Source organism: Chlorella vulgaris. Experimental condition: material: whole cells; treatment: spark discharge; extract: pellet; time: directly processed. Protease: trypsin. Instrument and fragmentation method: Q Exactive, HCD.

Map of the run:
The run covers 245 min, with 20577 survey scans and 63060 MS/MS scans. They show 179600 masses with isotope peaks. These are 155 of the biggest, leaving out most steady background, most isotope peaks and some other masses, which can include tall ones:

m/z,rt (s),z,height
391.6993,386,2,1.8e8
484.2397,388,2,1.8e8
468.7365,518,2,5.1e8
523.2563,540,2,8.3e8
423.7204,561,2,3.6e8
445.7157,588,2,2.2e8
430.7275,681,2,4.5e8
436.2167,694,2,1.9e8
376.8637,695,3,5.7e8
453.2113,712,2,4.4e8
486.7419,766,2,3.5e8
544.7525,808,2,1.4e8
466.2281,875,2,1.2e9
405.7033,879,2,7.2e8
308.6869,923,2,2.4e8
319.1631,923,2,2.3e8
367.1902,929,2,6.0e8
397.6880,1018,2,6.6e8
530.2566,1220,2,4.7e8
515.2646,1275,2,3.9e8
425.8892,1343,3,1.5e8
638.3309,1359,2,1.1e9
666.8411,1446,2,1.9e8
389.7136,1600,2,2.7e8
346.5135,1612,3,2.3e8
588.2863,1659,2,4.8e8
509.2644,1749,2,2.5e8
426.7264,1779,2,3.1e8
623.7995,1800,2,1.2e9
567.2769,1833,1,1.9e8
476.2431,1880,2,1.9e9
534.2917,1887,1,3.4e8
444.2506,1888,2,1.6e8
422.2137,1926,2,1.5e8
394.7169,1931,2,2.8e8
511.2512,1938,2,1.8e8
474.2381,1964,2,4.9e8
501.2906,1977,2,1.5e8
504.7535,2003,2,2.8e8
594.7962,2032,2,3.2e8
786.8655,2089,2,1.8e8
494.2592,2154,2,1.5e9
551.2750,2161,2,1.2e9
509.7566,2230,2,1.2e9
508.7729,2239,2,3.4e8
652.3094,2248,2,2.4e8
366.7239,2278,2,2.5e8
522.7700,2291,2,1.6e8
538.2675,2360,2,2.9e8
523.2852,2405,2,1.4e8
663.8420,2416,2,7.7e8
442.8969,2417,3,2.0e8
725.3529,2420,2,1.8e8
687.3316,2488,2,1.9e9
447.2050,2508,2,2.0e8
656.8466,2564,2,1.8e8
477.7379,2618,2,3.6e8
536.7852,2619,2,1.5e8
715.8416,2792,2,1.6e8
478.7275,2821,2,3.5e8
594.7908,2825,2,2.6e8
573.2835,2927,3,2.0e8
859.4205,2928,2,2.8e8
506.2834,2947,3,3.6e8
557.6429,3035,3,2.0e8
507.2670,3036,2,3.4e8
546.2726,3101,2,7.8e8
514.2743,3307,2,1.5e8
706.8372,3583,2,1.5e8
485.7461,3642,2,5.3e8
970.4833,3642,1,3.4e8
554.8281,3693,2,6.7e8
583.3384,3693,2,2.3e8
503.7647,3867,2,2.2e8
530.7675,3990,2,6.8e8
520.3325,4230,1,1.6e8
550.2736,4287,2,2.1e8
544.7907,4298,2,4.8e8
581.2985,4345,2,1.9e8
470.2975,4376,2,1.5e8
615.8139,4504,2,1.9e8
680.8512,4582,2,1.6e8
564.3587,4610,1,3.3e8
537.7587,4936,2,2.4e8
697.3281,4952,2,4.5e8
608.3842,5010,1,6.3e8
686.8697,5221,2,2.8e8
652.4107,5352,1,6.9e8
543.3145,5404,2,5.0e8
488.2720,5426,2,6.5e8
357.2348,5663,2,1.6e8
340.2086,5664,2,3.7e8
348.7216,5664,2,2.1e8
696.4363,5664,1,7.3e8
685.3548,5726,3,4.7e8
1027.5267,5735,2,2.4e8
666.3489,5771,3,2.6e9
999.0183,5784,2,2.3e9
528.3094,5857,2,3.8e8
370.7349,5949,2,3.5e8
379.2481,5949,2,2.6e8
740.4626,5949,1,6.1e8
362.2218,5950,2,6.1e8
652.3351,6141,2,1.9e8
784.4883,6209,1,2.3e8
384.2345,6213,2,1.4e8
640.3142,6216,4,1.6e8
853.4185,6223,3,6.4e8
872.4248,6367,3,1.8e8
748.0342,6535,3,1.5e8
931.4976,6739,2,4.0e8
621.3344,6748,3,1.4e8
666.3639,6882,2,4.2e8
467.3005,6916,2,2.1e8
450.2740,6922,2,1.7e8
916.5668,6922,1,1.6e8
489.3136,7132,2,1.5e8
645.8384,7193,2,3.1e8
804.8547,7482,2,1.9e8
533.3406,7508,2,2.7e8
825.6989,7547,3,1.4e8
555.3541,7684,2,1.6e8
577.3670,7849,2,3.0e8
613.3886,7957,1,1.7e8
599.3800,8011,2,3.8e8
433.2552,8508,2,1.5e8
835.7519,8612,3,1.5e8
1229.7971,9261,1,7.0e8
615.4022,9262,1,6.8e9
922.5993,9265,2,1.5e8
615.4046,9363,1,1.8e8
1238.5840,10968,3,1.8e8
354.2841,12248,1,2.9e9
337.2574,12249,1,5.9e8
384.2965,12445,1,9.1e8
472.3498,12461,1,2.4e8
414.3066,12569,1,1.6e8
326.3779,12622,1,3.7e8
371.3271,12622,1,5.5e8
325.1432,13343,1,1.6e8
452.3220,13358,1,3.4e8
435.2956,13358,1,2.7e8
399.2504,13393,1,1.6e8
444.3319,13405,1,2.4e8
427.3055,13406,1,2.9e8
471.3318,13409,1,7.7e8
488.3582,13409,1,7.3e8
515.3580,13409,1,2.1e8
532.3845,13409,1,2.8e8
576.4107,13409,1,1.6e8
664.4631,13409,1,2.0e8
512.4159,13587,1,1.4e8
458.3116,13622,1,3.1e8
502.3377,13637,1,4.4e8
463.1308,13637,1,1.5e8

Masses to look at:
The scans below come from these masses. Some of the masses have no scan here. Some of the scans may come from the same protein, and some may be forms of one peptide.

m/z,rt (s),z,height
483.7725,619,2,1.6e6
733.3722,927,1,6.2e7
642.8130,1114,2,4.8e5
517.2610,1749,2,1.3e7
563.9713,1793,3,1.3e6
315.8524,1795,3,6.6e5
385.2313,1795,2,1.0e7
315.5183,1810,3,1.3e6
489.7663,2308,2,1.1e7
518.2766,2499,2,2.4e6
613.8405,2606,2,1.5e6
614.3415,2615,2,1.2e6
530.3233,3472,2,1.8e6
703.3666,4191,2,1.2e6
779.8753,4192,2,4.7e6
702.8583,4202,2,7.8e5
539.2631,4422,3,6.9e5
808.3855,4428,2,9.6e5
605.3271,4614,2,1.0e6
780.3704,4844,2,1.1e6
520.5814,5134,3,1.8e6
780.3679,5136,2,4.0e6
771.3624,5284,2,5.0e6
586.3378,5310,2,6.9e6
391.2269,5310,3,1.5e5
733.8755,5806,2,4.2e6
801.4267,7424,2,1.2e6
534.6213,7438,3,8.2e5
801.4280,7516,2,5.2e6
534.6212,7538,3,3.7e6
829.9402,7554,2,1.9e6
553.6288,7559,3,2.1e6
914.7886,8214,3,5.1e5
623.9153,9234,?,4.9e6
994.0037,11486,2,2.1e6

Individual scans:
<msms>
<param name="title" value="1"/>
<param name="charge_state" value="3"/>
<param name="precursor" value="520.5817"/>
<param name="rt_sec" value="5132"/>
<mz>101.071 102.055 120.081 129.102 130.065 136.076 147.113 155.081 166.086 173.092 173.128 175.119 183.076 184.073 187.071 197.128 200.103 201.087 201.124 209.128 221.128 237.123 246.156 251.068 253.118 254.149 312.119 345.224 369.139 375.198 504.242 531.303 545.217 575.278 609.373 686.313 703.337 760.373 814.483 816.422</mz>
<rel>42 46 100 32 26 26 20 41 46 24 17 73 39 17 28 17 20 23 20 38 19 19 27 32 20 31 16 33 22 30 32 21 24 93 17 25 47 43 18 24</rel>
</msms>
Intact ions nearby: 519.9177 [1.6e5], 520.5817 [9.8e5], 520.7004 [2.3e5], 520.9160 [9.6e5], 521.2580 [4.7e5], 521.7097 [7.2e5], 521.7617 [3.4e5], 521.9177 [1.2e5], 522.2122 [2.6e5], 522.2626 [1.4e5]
Candidates, best first:
- DN(deam)GSAVAQLQAEAER (95%)
Marked peaks: 575.278 [y5], 175.119 [y1], 703.337 [y6], 102.055 [immonium E], 101.071 [immonium Q], 504.242 [y4], 375.198 [y3], 686.313 [y6-NH3], 545.217 [b6], 816.422 [y7]

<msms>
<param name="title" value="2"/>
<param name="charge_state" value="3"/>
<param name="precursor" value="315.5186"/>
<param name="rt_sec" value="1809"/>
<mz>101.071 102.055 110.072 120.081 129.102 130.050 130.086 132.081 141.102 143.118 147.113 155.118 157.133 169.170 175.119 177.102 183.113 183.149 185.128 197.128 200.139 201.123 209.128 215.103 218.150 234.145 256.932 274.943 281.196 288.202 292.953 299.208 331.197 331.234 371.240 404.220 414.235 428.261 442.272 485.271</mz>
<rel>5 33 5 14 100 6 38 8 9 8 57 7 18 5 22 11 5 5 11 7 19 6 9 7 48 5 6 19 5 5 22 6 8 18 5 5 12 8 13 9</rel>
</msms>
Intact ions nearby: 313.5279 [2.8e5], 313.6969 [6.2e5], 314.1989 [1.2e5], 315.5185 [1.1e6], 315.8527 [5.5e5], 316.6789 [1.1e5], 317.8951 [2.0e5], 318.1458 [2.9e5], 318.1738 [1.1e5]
Candidates, best first:
- AKVDAELAK (99%)
Marked peaks: 129.102 [y1-H2O], 147.113 [y1], 218.150 [y2], 130.086 [y1-NH3], 102.055 [immonium E], 200.139 [b2], 331.234 [y3], 157.133 [internal LA-CO], 414.235 [b4], 185.128 [internal LA], 485.271 [b5], 141.102 [b3-H2O²⁺], 215.103 [internal VD], 299.208 [b3], 201.123 [y2-NH3], 183.113 [b2-NH3], 281.196 [b3-H2O]

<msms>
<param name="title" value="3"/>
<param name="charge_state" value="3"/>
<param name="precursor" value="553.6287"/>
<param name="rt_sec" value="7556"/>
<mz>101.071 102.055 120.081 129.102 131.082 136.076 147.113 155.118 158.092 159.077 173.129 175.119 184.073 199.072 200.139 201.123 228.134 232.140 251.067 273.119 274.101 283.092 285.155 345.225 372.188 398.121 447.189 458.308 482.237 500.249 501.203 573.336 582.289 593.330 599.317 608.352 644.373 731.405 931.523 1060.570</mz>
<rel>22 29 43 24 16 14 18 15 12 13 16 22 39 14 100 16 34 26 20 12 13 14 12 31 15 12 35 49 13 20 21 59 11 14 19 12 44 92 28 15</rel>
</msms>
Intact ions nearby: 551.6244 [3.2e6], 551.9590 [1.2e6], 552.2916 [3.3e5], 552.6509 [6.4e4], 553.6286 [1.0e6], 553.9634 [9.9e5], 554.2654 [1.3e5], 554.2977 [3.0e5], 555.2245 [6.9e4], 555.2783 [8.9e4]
Candidates, best first:
- (cam)-GLGSQVESLSADILGR (70%)
Marked peaks: 200.139 [a2], 731.405 [y7], 573.336 [y5], 458.308 [y4], 644.373 [y6], 228.134 [b2], 345.225 [y3], 102.055 [immonium E], 931.523 [y9], 232.140 [y2], 101.071 [immonium Q], 175.119 [y1], 500.249 [b5], 599.317 [b6], 173.129 [internal SL-CO], 201.123 [internal SL], 131.082 [internal SA-CO], 1060.570 [y10], 372.188 [b4], 482.237 [b5-H2O], 159.077 [internal SA], 273.119 [internal GSQ], 285.155 [b3], 158.092 [y1-NH3], 582.289 [b6-NH3]

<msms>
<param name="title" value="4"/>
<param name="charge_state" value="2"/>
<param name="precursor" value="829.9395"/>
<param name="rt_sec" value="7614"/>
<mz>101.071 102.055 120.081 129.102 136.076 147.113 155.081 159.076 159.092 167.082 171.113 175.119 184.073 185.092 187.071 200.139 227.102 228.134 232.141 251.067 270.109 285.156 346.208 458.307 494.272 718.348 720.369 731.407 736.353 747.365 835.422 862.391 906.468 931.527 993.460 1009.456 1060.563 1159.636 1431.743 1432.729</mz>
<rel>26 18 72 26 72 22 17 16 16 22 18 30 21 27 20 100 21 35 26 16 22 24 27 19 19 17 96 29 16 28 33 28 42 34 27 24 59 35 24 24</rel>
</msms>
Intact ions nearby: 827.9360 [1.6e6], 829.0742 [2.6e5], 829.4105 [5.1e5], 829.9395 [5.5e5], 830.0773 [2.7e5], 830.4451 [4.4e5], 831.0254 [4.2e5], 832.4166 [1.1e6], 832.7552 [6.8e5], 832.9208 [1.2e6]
Candidates, best first:
- (cam)-GLGSQVESLSADILGR (60%)
Marked peaks: 200.139 [a2], 1060.563 [y10], 1159.636 [y11], 228.134 [b2], 931.527 [y9], 175.119 [y1], 731.407 [y7], 232.141 [y2], 101.071 [immonium Q], 1431.743 [y14], 285.156 [b3], 458.307 [y4], 102.055 [immonium E]

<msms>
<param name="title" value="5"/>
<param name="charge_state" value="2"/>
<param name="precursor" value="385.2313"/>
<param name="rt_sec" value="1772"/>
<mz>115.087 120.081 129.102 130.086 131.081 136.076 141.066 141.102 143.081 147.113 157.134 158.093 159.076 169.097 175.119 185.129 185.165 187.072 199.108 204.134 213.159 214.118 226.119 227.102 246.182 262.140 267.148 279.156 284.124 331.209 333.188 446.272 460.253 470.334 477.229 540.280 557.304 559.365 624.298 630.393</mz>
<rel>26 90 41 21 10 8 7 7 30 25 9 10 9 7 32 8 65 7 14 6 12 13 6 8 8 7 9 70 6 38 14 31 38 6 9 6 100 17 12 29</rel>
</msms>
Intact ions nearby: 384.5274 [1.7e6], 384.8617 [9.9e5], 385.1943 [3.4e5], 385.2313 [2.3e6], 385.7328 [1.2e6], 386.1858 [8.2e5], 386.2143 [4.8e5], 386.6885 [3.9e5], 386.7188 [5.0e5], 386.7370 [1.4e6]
Candidates, best first:
- VLPEGVR (70%)
Marked peaks: 557.304 [y5], 279.156 [y5²⁺], 185.165 [a2], 331.209 [y3], 460.253 [y4], 175.119 [y1], 199.108 [internal PE-CO], 213.159 [b2], 158.093 [y1-NH3], 159.076 [internal EG-CO], 227.102 [internal PE], 187.072 [internal EG], 284.124 [internal PEG], 540.280 [y5-NH3]

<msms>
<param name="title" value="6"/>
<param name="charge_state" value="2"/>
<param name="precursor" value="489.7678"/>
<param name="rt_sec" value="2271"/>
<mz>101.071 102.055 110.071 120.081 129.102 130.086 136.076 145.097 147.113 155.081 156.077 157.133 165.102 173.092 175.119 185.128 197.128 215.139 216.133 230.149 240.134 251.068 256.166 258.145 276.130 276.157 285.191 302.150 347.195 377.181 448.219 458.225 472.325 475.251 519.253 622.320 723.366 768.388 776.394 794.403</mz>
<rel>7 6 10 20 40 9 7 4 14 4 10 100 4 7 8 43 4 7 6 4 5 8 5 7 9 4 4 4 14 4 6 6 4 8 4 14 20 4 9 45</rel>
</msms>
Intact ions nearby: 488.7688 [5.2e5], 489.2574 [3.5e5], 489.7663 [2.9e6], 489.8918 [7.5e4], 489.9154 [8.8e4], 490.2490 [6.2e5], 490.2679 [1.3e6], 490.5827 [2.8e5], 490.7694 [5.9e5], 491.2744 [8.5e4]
Candidates, best first:
- ALATFQAEK (99%)
Marked peaks: 157.133 [a2], 794.403 [y7], 185.128 [b2], 129.102 [y1-H2O], 723.366 [y6], 120.081 [immonium F], 347.195 [y3], 147.113 [y1], 622.320 [y5], 130.086 [y1-NH3], 776.394 [y7-H2O], 475.251 [y4], 173.092 [internal AT], 101.071 [immonium Q], 258.145 [y2-H2O], 102.055 [immonium E], 458.225 [y4-NH3], 448.219 [internal ATFQ], 256.166 [b3], 145.097 [internal AT-CO], 155.081 [internal AT-H2O], 276.157 [y2], 377.181 [internal TFQ]

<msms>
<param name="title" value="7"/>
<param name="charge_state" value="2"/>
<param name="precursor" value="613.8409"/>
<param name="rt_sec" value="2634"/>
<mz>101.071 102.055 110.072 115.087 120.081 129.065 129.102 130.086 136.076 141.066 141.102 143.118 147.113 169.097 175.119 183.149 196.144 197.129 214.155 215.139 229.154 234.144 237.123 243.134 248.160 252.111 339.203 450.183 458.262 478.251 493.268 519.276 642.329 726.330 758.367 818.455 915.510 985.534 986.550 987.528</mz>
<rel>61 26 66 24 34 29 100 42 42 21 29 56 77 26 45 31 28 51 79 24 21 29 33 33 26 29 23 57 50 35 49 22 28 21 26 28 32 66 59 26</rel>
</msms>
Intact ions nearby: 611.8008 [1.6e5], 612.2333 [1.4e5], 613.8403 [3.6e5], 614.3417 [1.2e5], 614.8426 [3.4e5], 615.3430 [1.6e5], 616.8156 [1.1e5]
Candidates, best first:
- QLPLQQGEVSK (90%)
Marked peaks: 129.102 [y1-H2O], 214.155 [a2], 147.113 [y1], 985.534 [y9], 101.071 [a1], 493.268 [y9²⁺], 130.086 [y1-NH3], 234.144 [y2], 758.367 [y7-NH3], 102.055 [immonium E], 339.203 [b3], 519.276 [y5]

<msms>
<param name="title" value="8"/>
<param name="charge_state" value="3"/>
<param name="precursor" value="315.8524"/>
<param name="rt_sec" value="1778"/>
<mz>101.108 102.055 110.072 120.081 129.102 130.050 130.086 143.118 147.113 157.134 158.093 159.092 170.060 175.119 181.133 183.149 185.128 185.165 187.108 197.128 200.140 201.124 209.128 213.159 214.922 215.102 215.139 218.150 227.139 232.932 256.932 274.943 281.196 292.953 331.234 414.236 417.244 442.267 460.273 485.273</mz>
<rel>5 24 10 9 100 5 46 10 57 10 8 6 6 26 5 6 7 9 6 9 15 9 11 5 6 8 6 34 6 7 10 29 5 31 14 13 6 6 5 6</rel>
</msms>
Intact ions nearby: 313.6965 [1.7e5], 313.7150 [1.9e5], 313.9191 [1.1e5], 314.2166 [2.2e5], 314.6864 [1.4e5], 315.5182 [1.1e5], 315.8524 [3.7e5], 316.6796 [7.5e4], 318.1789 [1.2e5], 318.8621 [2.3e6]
Candidates, best first:
- AKVDAELAK with an M+1 precursor (99%)
Marked peaks: 129.102 [y1-H2O], 147.113 [y1], 130.086 [y1-NH3], 218.150 [y2], 102.055 [immonium E], 200.140 [b2], 331.234 [y3], 414.236 [b4], 201.124 [y2-NH3], 485.273 [b5], 442.267 [y4-H2O], 460.273 [y4], 281.196 [b3-H2O], 101.108 [immonium K]

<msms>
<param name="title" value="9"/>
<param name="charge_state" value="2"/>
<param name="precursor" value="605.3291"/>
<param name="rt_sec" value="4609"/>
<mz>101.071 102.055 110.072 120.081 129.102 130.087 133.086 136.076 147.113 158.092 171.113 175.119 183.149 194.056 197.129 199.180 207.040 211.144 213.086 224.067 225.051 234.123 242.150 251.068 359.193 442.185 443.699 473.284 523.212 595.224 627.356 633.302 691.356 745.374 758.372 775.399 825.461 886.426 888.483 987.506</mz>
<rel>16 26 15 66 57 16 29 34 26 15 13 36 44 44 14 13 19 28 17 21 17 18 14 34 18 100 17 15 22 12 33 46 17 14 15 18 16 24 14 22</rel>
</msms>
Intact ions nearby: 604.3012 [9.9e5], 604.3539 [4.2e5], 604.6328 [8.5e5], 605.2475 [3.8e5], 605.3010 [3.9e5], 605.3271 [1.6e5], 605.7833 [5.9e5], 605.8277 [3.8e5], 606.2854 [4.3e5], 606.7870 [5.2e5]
Candidates, best first:
- (pyro)-QLPLQQGEVSK (60%)
Marked peaks: 129.102 [y1-H2O], 147.113 [y1], 102.055 [immonium E], 775.399 [y7], 130.087 [y1-NH3], 101.071 [immonium Q], 758.372 [y7-NH3], 888.483 [y8], 197.129 [a2]

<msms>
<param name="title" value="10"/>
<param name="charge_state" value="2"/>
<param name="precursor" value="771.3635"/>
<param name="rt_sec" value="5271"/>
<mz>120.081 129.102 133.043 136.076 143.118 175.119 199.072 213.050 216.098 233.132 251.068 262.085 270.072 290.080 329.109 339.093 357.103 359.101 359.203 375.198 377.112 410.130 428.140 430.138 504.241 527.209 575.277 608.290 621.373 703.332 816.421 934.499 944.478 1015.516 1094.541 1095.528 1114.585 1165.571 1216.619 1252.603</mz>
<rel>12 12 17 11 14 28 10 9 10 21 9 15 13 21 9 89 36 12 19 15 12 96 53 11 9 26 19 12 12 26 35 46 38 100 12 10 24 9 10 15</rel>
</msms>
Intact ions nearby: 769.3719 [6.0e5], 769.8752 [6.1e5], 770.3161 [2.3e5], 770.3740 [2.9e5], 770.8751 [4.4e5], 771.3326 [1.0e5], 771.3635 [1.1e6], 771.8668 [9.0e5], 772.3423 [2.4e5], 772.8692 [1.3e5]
Against scan 1, the neutral mass is about 18.01 Da lighter. The peaks in common include that scan's y1, y3, y4, y5, y6 and y7. Moved by the same mass: that scan's b6 to 527.209.
Candidates, best first:
- DN(-nh3)GSAVAQLQAEAER (70%)
Marked peaks: 1015.516 [y9], 410.130 [b5-H2O], 339.093 [b4-H2O], 428.140 [b5], 944.478 [y8], 357.103 [b4], 816.421 [y7], 175.119 [y1], 703.332 [y6], 527.209 [b6], 1114.585 [y10], 575.277 [y5], 375.198 [y3], 270.072 [b3], 216.098 [internal GSA], 504.241 [y4], 213.050 [b2], 329.109 [a4]

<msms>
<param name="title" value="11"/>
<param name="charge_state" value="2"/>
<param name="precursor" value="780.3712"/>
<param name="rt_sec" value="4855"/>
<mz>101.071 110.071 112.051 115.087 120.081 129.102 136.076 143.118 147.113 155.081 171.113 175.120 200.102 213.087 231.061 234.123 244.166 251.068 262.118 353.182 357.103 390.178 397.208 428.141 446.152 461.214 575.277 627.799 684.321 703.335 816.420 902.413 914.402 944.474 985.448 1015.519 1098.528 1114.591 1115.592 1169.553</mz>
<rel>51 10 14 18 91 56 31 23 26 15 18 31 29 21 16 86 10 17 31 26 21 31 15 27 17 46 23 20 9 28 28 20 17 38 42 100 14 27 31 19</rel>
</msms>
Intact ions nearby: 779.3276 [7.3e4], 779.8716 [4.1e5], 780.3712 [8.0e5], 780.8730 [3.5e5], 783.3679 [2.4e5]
The same neutral mass as scan 1, in a different charge state, but 5 min earlier. Recurring here: that scan's y1, y5, y6 and y7.
Candidates, best first:
- DN(deam)GSAVAQLQAEAER (98%)
Marked peaks: 1015.519 [y9], 101.071 [immonium Q], 985.448 [b10], 944.474 [y8], 175.120 [y1], 1115.592 [y10 13C], 703.335 [y6], 816.420 [y7], 428.141 [b5-H2O], 1114.591 [y10], 575.277 [y5], 357.103 [b4-H2O], 446.152 [b5], 231.061 [b2]

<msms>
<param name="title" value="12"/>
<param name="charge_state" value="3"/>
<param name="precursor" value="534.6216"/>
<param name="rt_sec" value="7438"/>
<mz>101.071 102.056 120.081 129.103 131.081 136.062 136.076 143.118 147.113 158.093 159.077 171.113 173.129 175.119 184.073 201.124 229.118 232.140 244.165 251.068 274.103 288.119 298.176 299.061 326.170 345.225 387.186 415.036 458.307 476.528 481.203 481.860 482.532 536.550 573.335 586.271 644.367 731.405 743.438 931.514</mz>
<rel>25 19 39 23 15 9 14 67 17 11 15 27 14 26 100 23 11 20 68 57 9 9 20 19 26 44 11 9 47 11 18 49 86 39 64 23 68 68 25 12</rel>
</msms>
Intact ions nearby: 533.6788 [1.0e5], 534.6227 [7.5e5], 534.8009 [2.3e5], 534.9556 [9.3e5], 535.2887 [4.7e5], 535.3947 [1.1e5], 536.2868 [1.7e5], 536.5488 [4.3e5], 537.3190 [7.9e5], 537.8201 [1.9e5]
Candidates, best first:
- GLGSQVESLSADILGR (99%)
Marked peaks: 644.367 [y6], 731.405 [y7], 143.118 [a2], 573.335 [y5], 458.307 [y4], 345.225 [y3], 171.113 [b2], 175.119 [y1], 101.071 [immonium Q], 232.140 [y2], 102.056 [immonium E], 931.514 [y9], 158.093 [y1-NH3], 387.186 [internal LSAD], 274.103 [internal SAD]

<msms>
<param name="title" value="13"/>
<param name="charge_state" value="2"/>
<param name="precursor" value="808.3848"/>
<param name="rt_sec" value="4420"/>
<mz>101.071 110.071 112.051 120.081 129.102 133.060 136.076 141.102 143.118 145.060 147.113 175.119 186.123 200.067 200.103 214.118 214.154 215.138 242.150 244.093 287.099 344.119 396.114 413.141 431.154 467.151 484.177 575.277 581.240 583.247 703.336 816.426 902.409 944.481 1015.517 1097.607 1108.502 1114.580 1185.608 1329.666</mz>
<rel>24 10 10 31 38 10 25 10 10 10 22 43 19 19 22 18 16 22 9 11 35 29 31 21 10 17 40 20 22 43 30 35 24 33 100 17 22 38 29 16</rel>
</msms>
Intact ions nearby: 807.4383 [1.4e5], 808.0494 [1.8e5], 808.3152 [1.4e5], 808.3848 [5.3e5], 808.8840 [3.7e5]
Compared with scan 11, the neutral mass is about 56.03 Da heavier. The peaks in common include that scan's y1, y5, y6, y7, y8, y9 and y10.
Candidates, best first:
- (cam)-DNGSAVAQLQAEAER (50%)
- D(cam)NGSAVAQLQAEAER (15%)
Marked peaks for the leading candidate: 1015.517 [y9], 175.119 [y1], 583.247 [b6-H2O], 484.177 [b5-H2O], 1114.580 [y10], 816.426 [y7], 287.099 [b2], 944.481 [y8], 703.336 [y6], 1185.608 [y11], 344.119 [b3], 101.071 [immonium Q], 200.103 [internal AQ], 413.141 [b4-H2O], 575.277 [y5], 214.154 [internal QL-CO], 1329.666 [y13], 431.154 [b4], 145.060 [a1], 242.150 [internal QL]

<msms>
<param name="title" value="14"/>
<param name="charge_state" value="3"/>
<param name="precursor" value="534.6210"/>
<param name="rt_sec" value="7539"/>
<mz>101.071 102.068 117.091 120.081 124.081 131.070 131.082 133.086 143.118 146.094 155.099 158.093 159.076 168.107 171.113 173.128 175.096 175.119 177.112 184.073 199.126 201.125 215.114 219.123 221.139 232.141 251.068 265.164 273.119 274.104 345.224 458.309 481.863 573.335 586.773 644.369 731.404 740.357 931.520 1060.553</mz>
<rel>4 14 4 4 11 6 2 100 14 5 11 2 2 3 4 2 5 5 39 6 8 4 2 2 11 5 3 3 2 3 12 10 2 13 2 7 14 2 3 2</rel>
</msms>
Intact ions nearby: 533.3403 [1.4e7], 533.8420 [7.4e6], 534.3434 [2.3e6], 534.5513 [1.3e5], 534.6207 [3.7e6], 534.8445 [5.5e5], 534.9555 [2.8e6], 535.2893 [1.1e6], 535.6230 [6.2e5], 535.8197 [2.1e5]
Same precursor as scan 12, but 2 min later. The peaks in common include that scan's y1, y2, y3, y4, y5, y6, y7 and y9.
Candidates, best first:
- GLGSQVESLSADILGR (99%)
Marked peaks: 143.118 [a2], 731.404 [y7], 573.335 [y5], 345.224 [y3], 458.309 [y4], 644.369 [y6], 232.141 [y2], 175.119 [y1], 101.071 [immonium Q], 171.113 [b2], 274.104 [internal SAD], 931.520 [y9], 273.119 [internal GSQ], 1060.553 [y10], 740.357 [b8-H2O], 215.114 [y2-NH3], 158.093 [y1-NH3]

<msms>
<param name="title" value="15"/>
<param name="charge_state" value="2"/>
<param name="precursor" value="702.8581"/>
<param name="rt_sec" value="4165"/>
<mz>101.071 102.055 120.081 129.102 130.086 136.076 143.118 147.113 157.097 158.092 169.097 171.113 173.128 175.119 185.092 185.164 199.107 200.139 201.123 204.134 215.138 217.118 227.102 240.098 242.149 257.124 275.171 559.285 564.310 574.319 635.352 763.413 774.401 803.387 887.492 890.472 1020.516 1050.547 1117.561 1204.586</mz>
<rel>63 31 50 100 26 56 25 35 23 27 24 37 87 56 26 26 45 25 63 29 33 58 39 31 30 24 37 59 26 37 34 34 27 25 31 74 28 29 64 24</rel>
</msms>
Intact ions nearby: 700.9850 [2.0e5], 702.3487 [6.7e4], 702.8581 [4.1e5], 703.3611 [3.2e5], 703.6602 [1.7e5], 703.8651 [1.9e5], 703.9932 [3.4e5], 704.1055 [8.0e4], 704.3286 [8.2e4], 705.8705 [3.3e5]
Candidates, best first:
- SLSPEQQAFLER (99%)
Marked peaks: 173.128 [a2], 1117.561 [y9], 101.071 [immonium Q], 201.123 [b2], 559.285 [y9²⁺], 175.119 [y1], 120.081 [immonium F], 635.352 [y5], 763.413 [y6], 102.055 [immonium E], 1020.516 [y8], 158.092 [y1-NH3], 564.310 [y4], 1204.586 [y10]

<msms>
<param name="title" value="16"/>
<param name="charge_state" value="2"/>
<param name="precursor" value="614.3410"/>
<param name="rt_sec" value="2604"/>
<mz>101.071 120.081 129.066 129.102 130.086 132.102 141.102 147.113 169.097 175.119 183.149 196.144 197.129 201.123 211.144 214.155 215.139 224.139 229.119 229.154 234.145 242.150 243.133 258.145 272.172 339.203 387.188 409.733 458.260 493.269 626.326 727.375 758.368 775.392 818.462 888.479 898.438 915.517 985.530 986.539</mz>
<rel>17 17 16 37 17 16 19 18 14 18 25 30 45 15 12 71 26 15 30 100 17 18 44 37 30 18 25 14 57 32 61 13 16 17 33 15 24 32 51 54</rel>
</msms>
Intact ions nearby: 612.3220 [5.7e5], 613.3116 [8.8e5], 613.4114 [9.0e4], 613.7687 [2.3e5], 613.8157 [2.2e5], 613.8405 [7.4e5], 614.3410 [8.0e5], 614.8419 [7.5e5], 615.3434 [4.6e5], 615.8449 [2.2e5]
Candidates, best first:
- QLPLQQGEVSK with an M+1 precursor (99%)
Marked peaks: 214.155 [a2], 986.539 [y9 13C], 985.530 [y9], 129.102 [y1-H2O], 493.269 [y9²⁺], 339.203 [b3], 147.113 [y1], 242.150 [b2], 775.392 [y7], 101.071 [a1], 234.145 [y2], 130.086 [y1-NH3], 758.368 [y7-NH3], 224.139 [b2-H2O], 888.479 [y8]

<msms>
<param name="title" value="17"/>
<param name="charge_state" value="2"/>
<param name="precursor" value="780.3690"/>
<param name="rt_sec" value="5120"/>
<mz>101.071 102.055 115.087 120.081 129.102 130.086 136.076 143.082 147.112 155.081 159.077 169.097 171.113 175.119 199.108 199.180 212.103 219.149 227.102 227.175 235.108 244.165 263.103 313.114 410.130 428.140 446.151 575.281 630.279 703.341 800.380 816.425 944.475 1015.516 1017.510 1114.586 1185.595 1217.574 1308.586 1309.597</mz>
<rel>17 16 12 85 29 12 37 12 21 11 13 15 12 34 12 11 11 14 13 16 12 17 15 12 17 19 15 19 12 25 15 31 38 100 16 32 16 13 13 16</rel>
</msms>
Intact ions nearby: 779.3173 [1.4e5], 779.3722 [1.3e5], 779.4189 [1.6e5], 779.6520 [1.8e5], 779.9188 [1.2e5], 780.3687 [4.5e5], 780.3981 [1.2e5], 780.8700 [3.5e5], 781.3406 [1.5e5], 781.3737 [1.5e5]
Same neutral mass as scan 1, in a different charge state and at about the same time. Shared peaks include that scan's y1, y5, y6 and y7.
Candidates, best first:
- DN(deam)GSAVAQLQAEAER (95%)
Marked peaks: 1015.516 [y9], 944.475 [y8], 175.119 [y1], 1114.586 [y10], 816.425 [y7], 703.341 [y6], 575.281 [y5], 428.140 [b5-H2O], 101.071 [immonium Q], 102.055 [immonium E], 446.151 [b5]

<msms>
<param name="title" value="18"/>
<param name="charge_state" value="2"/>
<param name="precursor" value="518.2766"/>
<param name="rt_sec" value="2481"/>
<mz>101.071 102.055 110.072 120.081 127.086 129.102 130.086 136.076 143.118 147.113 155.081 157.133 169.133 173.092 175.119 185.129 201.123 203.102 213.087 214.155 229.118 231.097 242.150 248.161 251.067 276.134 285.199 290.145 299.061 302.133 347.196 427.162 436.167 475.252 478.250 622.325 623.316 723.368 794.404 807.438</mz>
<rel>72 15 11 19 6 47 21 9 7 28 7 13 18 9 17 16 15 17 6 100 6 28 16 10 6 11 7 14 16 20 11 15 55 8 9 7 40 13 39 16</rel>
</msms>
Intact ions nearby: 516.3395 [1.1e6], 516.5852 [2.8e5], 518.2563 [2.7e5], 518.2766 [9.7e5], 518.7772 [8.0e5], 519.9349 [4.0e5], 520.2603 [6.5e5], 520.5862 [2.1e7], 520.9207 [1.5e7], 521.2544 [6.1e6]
Compared with scan 6, this peptide measures about 57.02 Da heavier. Shared peaks include scan 6's y1, y3, y4, y5, y6 and y7. Moved by the same mass: that scan's b2 to 242.150.
Candidates, best first:
- (cam)-ALATFQAEK (65%)
Marked peaks: 214.155 [a2], 101.071 [a1], 129.102 [y1-H2O], 794.404 [y7], 147.113 [y1], 130.086 [y1-NH3], 120.081 [immonium F], 185.129 [internal LA], 242.150 [b2], 102.055 [immonium E], 723.368 [y6], 157.133 [internal LA-CO], 347.196 [y3], 276.134 [internal FQ], 173.092 [internal AT], 475.252 [y4], 622.325 [y5], 155.081 [internal AT-H2O]

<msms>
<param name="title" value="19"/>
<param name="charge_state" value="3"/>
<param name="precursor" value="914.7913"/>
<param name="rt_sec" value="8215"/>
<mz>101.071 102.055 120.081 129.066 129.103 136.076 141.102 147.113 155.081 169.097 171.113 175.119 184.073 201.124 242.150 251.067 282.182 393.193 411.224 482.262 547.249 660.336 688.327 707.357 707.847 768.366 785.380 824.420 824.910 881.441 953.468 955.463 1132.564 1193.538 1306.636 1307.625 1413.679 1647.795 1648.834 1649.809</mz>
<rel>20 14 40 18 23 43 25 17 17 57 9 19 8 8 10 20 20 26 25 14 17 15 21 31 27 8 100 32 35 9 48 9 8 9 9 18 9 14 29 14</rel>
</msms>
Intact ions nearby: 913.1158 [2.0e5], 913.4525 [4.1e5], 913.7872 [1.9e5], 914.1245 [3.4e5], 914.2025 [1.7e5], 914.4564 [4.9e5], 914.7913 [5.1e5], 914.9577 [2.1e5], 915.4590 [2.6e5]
Candidates, best first:
- EGLSM(ox)LPSSFQLPALEAPAPPGADNSK with an M+2 precursor (60%)
Marked peaks: 785.380 [y8], 953.468 [y10], 120.081 [immonium F], 393.193 [y8²⁺], 411.224 [internal PALE], 129.103 [y1-H2O], 688.327 [y7], 101.071 [immonium Q], 282.182 [internal LPA], 547.249 [internal PSSFQ], 147.113 [y1], 660.336 [y14-H2O²⁺], 482.262 [internal PALEA], 102.055 [a1], 1306.636 [b12]

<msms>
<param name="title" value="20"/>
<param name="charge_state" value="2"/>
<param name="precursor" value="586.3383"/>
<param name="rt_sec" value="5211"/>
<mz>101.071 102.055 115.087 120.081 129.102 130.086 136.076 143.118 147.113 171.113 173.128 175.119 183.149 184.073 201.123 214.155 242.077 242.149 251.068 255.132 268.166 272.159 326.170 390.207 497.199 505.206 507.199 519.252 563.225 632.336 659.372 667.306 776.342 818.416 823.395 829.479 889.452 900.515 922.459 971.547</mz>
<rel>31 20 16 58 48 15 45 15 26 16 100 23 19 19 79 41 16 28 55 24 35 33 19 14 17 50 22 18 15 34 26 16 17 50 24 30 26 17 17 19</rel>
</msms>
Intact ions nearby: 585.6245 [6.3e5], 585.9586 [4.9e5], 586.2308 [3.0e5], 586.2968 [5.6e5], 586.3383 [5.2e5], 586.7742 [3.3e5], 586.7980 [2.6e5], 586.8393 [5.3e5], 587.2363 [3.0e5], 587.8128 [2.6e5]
Candidates, best first:
- SLAAGLAADLAAK (90%)
Marked peaks: 173.128 [a2], 201.123 [b2], 129.102 [y1-H2O], 272.159 [b3], 829.479 [y9], 242.149 [internal AGL], 147.113 [y1], 659.372 [y7], 971.547 [y11], 900.515 [y10], 130.086 [y1-NH3]

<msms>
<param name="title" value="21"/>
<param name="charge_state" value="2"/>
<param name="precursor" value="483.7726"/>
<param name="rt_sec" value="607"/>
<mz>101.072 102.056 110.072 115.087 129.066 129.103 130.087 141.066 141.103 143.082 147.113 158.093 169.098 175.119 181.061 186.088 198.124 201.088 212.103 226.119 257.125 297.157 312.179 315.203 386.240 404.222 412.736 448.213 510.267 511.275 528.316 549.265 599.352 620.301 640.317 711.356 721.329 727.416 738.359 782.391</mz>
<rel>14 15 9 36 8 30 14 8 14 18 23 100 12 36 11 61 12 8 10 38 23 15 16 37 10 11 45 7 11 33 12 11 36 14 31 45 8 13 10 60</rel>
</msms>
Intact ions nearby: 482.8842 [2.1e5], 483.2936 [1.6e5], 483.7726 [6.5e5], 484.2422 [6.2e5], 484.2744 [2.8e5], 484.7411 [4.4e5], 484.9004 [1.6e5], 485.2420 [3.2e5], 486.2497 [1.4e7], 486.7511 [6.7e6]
Candidates, best first:
- AAPQAAAAPAK (99%)
Marked peaks: 412.736 [y9²⁺], 315.203 [y3], 599.352 [y7], 115.087 [a2], 129.103 [y1-H2O], 147.113 [y1], 143.082 [b2], 297.157 [internal APQ], 130.087 [y1-NH3], 101.072 [immonium Q], 727.416 [y8], 528.316 [y6], 404.222 [y9-NH3²⁺], 510.267 [b6], 386.240 [y4]

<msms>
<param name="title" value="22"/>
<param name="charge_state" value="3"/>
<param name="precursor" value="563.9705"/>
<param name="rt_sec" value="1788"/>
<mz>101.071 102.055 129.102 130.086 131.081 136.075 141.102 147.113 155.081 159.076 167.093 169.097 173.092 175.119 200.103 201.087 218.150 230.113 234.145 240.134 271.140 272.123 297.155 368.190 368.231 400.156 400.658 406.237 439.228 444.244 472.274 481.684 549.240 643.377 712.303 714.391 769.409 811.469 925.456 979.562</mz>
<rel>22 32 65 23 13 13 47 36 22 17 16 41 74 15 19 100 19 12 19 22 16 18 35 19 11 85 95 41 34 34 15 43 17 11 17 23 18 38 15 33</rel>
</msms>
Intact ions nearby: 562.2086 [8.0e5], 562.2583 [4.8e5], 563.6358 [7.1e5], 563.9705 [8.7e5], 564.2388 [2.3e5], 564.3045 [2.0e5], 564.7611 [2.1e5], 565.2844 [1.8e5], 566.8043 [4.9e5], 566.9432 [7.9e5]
Candidates, best first:
- AEAPAQAAPAPAAKPEAK with an M+1 precursor (90%)
Marked peaks: 201.087 [b2], 173.092 [a2], 129.102 [y1-H2O], 406.237 [y8²⁺], 811.469 [y8], 147.113 [y1], 297.155 [internal PAQ], 439.228 [internal PAQAA], 444.244 [y4], 979.562 [y10], 102.055 [immonium E], 130.086 [y1-NH3], 240.134 [internal APA], 101.071 [immonium Q], 368.190 [internal APAQ], 218.150 [y2], 272.123 [b3], 271.140 [internal AQA], 368.231 [internal PAAK], 643.377 [y6]

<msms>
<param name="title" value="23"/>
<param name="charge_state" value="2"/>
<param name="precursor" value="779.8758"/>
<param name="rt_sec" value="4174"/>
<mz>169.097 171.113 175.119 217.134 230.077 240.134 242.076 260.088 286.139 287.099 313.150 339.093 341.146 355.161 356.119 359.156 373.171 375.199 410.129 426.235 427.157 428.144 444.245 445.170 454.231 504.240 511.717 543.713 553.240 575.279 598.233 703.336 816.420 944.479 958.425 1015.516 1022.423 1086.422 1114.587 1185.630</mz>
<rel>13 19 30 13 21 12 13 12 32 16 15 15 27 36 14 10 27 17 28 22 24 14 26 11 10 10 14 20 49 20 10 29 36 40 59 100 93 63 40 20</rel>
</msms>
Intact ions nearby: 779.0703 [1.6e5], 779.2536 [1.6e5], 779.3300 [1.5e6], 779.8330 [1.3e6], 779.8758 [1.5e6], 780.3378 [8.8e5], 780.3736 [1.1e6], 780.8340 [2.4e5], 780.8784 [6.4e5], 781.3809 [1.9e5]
Against scan 1, the neutral mass is about 0.99 Da lighter. Recurring here: that scan's y1, y3, y4, y5, y6 and y7.
Candidates, best first:
- DNGSAVAQLQAEAER (99%)
Marked peaks: 1015.516 [y9], 944.479 [y8], 1114.587 [y10], 816.420 [y7], 175.119 [y1], 703.336 [y6], 427.157 [b5-H2O], 230.077 [b2], 1185.630 [y11], 575.279 [y5], 375.199 [y3], 287.099 [b3], 428.144 [b5-NH3], 356.119 [b4-H2O], 445.170 [b5], 504.240 [y4]
Probably co-isolated: LGDSVPFEDM(ox)M(ox)ER (2+), giving 171.113 [b2], 286.139 [b3], 373.171 [b4], 598.233 [y4], 1086.422 [y8]

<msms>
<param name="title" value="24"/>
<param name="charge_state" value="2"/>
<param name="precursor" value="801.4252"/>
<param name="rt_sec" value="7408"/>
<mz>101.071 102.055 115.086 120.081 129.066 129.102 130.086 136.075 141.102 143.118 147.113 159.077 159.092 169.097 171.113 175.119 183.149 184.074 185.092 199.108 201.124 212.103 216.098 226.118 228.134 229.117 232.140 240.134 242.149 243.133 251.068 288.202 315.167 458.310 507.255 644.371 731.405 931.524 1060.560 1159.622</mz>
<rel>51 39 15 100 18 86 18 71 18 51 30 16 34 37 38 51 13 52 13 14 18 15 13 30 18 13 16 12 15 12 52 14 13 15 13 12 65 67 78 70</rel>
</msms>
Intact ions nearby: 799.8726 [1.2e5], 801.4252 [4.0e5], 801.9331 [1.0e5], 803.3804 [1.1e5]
Same neutral mass as scan 14, at another charge, but 2 min earlier. Recurring here: that scan's b2, y1, y2, y4, y6, y7, y9 and y10.
Candidates, best first:
- GLGSQVESLSADILGR (99%)
Marked peaks: 1060.560 [y10], 1159.622 [y11], 931.524 [y9], 731.405 [y7], 175.119 [y1], 101.071 [immonium Q], 143.118 [a2], 102.055 [immonium E], 171.113 [b2], 228.134 [b3], 232.140 [y2], 458.310 [y4], 315.167 [b4], 644.371 [y6]

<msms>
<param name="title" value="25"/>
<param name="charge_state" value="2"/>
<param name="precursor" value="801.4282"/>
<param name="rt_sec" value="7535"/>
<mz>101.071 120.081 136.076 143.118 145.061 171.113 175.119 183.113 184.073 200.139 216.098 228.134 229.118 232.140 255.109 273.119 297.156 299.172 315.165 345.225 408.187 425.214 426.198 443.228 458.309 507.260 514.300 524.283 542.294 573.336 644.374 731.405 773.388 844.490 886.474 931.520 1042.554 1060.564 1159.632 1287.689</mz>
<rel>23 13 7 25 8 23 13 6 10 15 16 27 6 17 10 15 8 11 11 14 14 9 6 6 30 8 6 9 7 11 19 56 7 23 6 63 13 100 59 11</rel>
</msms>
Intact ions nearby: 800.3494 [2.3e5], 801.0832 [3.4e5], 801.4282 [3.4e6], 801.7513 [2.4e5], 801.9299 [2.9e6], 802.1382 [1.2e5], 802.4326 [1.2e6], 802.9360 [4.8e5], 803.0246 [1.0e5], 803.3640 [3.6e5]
Same neutral mass as scan 14, in a different charge state and at about the same time. Shared peaks include scan 14's y2, y3, y4, y5, y6, y7, y9 and y10.
Candidates, best first:
- GLGSQVESLSADILGR (99%)
Marked peaks: 1060.564 [y10], 931.520 [y9], 1159.632 [y11], 731.405 [y7], 458.309 [y4], 228.134 [b3], 143.118 [a2], 101.071 [immonium Q], 844.490 [y8], 171.113 [b2], 644.374 [y6], 232.140 [y2], 216.098 [internal SQ], 200.139 [a3], 273.119 [internal GSQ], 345.225 [y3], 1042.554 [y10-H2O], 175.119 [y1], 573.336 [y5], 1287.689 [y12], 315.165 [b4], 255.109 [internal GSQ-H2O], 425.214 [b5-H2O], 524.283 [b6-H2O], 145.061 [internal GS], 297.156 [b4-H2O], 542.294 [b6], 514.300 [a6], 443.228 [b5], 426.198 [b5-NH3], 229.118 [internal VE]

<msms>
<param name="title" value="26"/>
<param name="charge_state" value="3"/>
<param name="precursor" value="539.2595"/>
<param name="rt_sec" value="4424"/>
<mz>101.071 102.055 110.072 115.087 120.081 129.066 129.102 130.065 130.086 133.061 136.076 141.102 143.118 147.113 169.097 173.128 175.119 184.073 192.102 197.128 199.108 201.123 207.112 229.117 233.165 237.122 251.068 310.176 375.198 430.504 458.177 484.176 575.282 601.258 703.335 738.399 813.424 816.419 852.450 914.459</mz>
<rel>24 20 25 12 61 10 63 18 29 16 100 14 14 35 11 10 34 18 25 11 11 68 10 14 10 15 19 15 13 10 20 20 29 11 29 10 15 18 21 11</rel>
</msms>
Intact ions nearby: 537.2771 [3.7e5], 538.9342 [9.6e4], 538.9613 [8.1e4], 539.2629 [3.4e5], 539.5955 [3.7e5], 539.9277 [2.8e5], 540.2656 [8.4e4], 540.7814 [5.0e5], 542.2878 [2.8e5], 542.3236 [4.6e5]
Candidates, best first:
- (cam)-DNGSAVAQLQAEAER (35%)
Marked peaks: 175.119 [y1], 575.282 [y5], 703.335 [y6], 101.071 [immonium Q], 484.176 [b5-H2O], 102.055 [immonium E], 816.419 [y7], 375.198 [y3], 601.258 [b6]

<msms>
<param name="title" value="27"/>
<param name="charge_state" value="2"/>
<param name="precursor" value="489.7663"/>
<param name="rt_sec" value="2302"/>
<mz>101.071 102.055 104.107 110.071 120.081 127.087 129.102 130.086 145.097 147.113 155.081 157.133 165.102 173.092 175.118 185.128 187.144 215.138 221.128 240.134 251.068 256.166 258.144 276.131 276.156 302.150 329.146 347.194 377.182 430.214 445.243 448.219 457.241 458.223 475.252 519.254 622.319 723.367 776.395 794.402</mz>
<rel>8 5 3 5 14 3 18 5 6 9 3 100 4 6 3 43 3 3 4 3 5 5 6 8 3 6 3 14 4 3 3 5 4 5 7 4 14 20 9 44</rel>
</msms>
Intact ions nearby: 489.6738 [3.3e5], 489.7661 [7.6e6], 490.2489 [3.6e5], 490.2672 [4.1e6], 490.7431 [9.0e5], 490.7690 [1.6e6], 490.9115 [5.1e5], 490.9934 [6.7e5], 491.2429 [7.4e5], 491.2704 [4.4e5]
Same precursor as scan 6. The peaks in common include scan 6's b3, y1, y2, y3, y4, y5, y6 and y7.
Candidates, best first:
- ALATFQAEK (99%)
Marked peaks: 157.133 [a2], 794.402 [y7], 185.128 [b2], 723.367 [y6], 129.102 [y1-H2O], 622.319 [y5], 120.081 [immonium F], 347.194 [y3], 147.113 [y1], 776.395 [y7-H2O], 101.071 [immonium Q], 475.252 [y4], 173.092 [internal AT], 145.097 [internal AT-CO], 258.144 [y2-H2O], 458.223 [y4-NH3], 448.219 [internal ATFQ], 102.055 [immonium E], 130.086 [y1-NH3], 256.166 [b3], 457.241 [y4-H2O], 377.182 [internal TFQ], 276.156 [y2], 445.243 [y8-H2O²⁺], 329.146 [internal QAE], 155.081 [internal AT-H2O]

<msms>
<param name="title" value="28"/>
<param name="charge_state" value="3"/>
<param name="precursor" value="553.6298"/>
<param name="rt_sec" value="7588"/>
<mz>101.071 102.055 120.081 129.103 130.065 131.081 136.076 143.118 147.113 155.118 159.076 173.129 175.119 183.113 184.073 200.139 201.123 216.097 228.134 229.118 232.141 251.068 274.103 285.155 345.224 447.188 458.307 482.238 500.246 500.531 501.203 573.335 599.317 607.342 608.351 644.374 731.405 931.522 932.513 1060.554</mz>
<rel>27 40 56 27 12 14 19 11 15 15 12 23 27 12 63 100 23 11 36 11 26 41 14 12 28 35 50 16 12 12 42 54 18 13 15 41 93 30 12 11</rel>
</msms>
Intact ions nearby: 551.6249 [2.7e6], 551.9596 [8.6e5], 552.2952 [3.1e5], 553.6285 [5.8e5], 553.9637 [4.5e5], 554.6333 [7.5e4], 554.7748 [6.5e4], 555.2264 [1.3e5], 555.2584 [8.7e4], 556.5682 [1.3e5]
Relative to scan 12, the neutral mass is about 57.02 Da heavier. Shared peaks include that scan's y1, y2, y3, y4, y5, y6, y7 and y9. Moved by the same mass: scan 12's b2 to 228.134.
Candidates, best first:
- (cam)-GLGSQVESLSADILGR (70%)
Marked peaks: 200.139 [a2], 731.405 [y7], 573.335 [y5], 458.307 [y4], 644.374 [y6], 102.055 [immonium E], 228.134 [b2], 931.522 [y9], 345.224 [y3], 101.071 [immonium Q], 175.119 [y1], 232.141 [y2], 201.123 [internal SL], 173.129 [internal SL-CO], 599.317 [b6], 482.238 [b5-H2O], 131.081 [internal SA-CO], 274.103 [internal SAD], 500.246 [b5], 183.113 [internal SL-H2O], 159.076 [internal SA], 285.155 [b3], 1060.554 [y10], 229.118 [internal VE], 216.097 [internal SQ]

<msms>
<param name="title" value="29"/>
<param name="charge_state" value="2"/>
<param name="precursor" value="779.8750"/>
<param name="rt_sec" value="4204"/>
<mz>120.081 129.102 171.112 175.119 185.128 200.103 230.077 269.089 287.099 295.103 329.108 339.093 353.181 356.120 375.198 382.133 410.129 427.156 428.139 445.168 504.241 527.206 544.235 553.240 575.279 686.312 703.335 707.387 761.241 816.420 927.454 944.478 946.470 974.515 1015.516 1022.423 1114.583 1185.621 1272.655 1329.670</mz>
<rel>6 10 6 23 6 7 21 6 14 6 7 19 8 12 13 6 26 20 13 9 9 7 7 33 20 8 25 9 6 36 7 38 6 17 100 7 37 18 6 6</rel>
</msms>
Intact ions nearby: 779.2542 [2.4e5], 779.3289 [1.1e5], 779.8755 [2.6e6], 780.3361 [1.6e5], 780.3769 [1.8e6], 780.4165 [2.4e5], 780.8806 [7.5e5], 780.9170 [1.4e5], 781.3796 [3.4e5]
The same precursor as scan 23. Shared peaks include scan 23's y4, y5, y6, y7, y8, y9, y10 and y11.
Candidates, best first:
- DNGSAVAQLQAEAER (99%)
Marked peaks: 1015.516 [y9], 944.478 [y8], 1114.583 [y10], 816.420 [y7], 703.335 [y6], 175.119 [y1], 230.077 [b2], 427.156 [b5-H2O], 575.279 [y5], 1185.621 [y11], 287.099 [b3], 428.139 [b5-NH3], 375.198 [y3], 356.120 [b4-H2O], 445.168 [b5], 504.241 [y4], 686.312 [y6-NH3], 527.206 [b6-NH3], 200.103 [internal AQ], 544.235 [b6], 927.454 [y8-NH3], 171.112 [internal AV], 269.089 [b3-H2O], 1272.655 [y12], 1329.670 [y13]

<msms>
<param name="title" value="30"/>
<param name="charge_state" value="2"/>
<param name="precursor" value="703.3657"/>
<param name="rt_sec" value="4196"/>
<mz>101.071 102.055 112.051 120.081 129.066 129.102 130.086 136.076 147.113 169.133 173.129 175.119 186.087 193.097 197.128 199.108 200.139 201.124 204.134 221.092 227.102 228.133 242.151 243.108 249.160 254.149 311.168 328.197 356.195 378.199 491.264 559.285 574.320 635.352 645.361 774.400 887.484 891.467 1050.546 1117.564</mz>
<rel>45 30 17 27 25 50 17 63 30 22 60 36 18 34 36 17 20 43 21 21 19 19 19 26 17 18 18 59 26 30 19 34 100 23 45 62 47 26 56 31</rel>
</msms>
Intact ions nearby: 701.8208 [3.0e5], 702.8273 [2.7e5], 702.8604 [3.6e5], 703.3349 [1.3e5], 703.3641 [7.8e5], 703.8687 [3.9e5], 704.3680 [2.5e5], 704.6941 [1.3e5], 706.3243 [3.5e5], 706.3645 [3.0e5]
Candidates, best first:
- SLSPEQQAFLER with an M+1 precursor (70%)
Marked peaks: 173.129 [a2], 101.071 [immonium Q], 201.124 [b2], 175.119 [y1], 559.285 [y9²⁺], 1117.564 [y9], 102.055 [immonium E], 120.081 [immonium F], 891.467 [y7], 635.352 [y5]

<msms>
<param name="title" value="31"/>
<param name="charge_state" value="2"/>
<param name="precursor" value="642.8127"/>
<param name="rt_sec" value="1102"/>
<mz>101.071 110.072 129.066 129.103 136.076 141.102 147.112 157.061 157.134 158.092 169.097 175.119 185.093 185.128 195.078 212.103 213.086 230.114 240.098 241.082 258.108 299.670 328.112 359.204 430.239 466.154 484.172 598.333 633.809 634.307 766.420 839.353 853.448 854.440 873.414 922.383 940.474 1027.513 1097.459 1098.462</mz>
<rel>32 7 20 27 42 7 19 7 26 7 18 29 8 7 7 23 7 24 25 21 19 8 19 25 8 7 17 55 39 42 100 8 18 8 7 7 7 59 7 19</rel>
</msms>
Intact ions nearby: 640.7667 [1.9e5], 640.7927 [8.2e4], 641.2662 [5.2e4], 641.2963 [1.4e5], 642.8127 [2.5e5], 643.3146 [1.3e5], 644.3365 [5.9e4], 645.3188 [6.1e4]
Candidates, best first:
- QESSSPAPAAPSR (99%)
Marked peaks: 766.420 [y8], 1027.513 [y11], 598.333 [y6], 634.307 [p-NH3²⁺], 633.809 [p-H2O²⁺], 101.071 [a1], 175.119 [y1], 240.098 [b2-H2O], 359.204 [y3], 230.114 [a2], 241.082 [b2-NH3], 328.112 [b3-NH3], 258.108 [b2], 853.448 [y9], 169.097 [internal PA], 430.239 [y4], 299.670 [y6²⁺], 185.093 [internal SP], 940.474 [y10], 141.102 [internal PA-CO], 158.092 [y1-NH3]

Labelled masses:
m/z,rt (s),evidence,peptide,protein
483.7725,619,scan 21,AAPQAAAAPAK,Uncharacterized protein (A0A9D4TK94)
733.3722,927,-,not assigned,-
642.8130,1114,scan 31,QESSSPAPAAPSR,Uncharacterized protein (A0A9D4TK94)
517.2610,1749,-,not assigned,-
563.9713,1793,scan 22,AEAPAQAAPAPAAKPEAK with an M+1 precursor,Uncharacterized protein (A0A9D4TK94)
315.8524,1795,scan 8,AKVDAELAK with an M+1 precursor,"ATP synthase subunit b', chloroplastic (A0A9D4TNJ4)"
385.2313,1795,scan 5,VLPEGVR (uncertain),"ATP synthase subunit b', chloroplastic (A0A9D4TNJ4), if the peptide is right"
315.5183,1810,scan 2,AKVDAELAK,"ATP synthase subunit b', chloroplastic (A0A9D4TNJ4)"
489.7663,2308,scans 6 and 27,ALATFQAEK,"ATP synthase subunit b', chloroplastic (A0A9D4TNJ4)"
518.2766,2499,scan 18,(cam)-ALATFQAEK (uncertain),"ATP synthase subunit b', chloroplastic (A0A9D4TNJ4), if the peptide is right"
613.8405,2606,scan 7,QLPLQQGEVSK,Uncharacterized protein (A0A9D4TK94)
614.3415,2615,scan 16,QLPLQQGEVSK with an M+1 precursor,Uncharacterized protein (A0A9D4TK94)
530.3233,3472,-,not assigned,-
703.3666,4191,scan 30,SLSPEQQAFLER with an M+1 precursor (uncertain),"Uncharacterized protein (A0A9D4TK94), if the peptide is right"
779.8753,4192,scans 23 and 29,DNGSAVAQLQAEAER,"ATP synthase subunit b', chloroplastic (A0A9D4TNJ4)"
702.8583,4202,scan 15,SLSPEQQAFLER,Uncharacterized protein (A0A9D4TK94)
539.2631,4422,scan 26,(cam)-DNGSAVAQLQAEAER (only a guess),"ATP synthase subunit b', chloroplastic (A0A9D4TNJ4), if the peptide is right"
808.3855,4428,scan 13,(cam)-DNGSAVAQLQAEAER (uncertain),"ATP synthase subunit b', chloroplastic (A0A9D4TNJ4), if the peptide is right"
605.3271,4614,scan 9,(pyro)-QLPLQQGEVSK (uncertain),"Uncharacterized protein (A0A9D4TK94), if the peptide is right"
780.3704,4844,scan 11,DN(deam)GSAVAQLQAEAER,"ATP synthase subunit b', chloroplastic (A0A9D4TNJ4)"
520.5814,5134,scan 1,DN(deam)GSAVAQLQAEAER,"ATP synthase subunit b', chloroplastic (A0A9D4TNJ4)"
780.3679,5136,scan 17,DN(deam)GSAVAQLQAEAER,"ATP synthase subunit b', chloroplastic (A0A9D4TNJ4)"
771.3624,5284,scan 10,DN(-nh3)GSAVAQLQAEAER (uncertain),"ATP synthase subunit b', chloroplastic (A0A9D4TNJ4), if the peptide is right"
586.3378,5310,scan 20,SLAAGLAADLAAK,Uncharacterized protein (A0A9D4TK94)
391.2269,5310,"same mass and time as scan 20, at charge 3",SLAAGLAADLAAK,Uncharacterized protein (A0A9D4TK94)
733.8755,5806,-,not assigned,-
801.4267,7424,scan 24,GLGSQVESLSADILGR,"ATP synthase subunit b', chloroplastic (A0A9D4TNJ4)"
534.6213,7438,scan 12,GLGSQVESLSADILGR,"ATP synthase subunit b', chloroplastic (A0A9D4TNJ4)"
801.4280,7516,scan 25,GLGSQVESLSADILGR,"ATP synthase subunit b', chloroplastic (A0A9D4TNJ4)"
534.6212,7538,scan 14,GLGSQVESLSADILGR,"ATP synthase subunit b', chloroplastic (A0A9D4TNJ4)"
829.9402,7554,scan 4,(cam)-GLGSQVESLSADILGR (uncertain),"ATP synthase subunit b', chloroplastic (A0A9D4TNJ4), if the peptide is right"
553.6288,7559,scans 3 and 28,(cam)-GLGSQVESLSADILGR (uncertain),"ATP synthase subunit b', chloroplastic (A0A9D4TNJ4), if the peptide is right"
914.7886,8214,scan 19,EGLSM(ox)LPSSFQLPALEAPAPPGADNSK with an M+2 precursor (uncertain),"Uncharacterized protein (A0A9D4TK94), if the peptide is right"
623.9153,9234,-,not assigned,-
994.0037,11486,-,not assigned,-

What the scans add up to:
- Scans 1, 2, 6, 8, 11, 12, 14, 17, 23, 24, 25, 27 and 29: 4 peptides of ATP synthase subunit b', chloroplastic (D9Q98_005146, A0A9D4TNJ4). These scans cover residues 114-128, 161-178 and 184-199 of its 207 residues. Scans 3, 4, 5, 10, 13, 18, 26 and 28 may belong here too.
- Scans 7, 15, 16, 20, 21, 22 and 31: 6 peptides of Uncharacterized protein (D9Q98_006360, A0A9D4TK94). These scans cover residues 81-92, 95-107, 569-586, 620-630, 758-770 and 835-845 of its 885 residues. Scans 9, 19 and 30 may belong here too.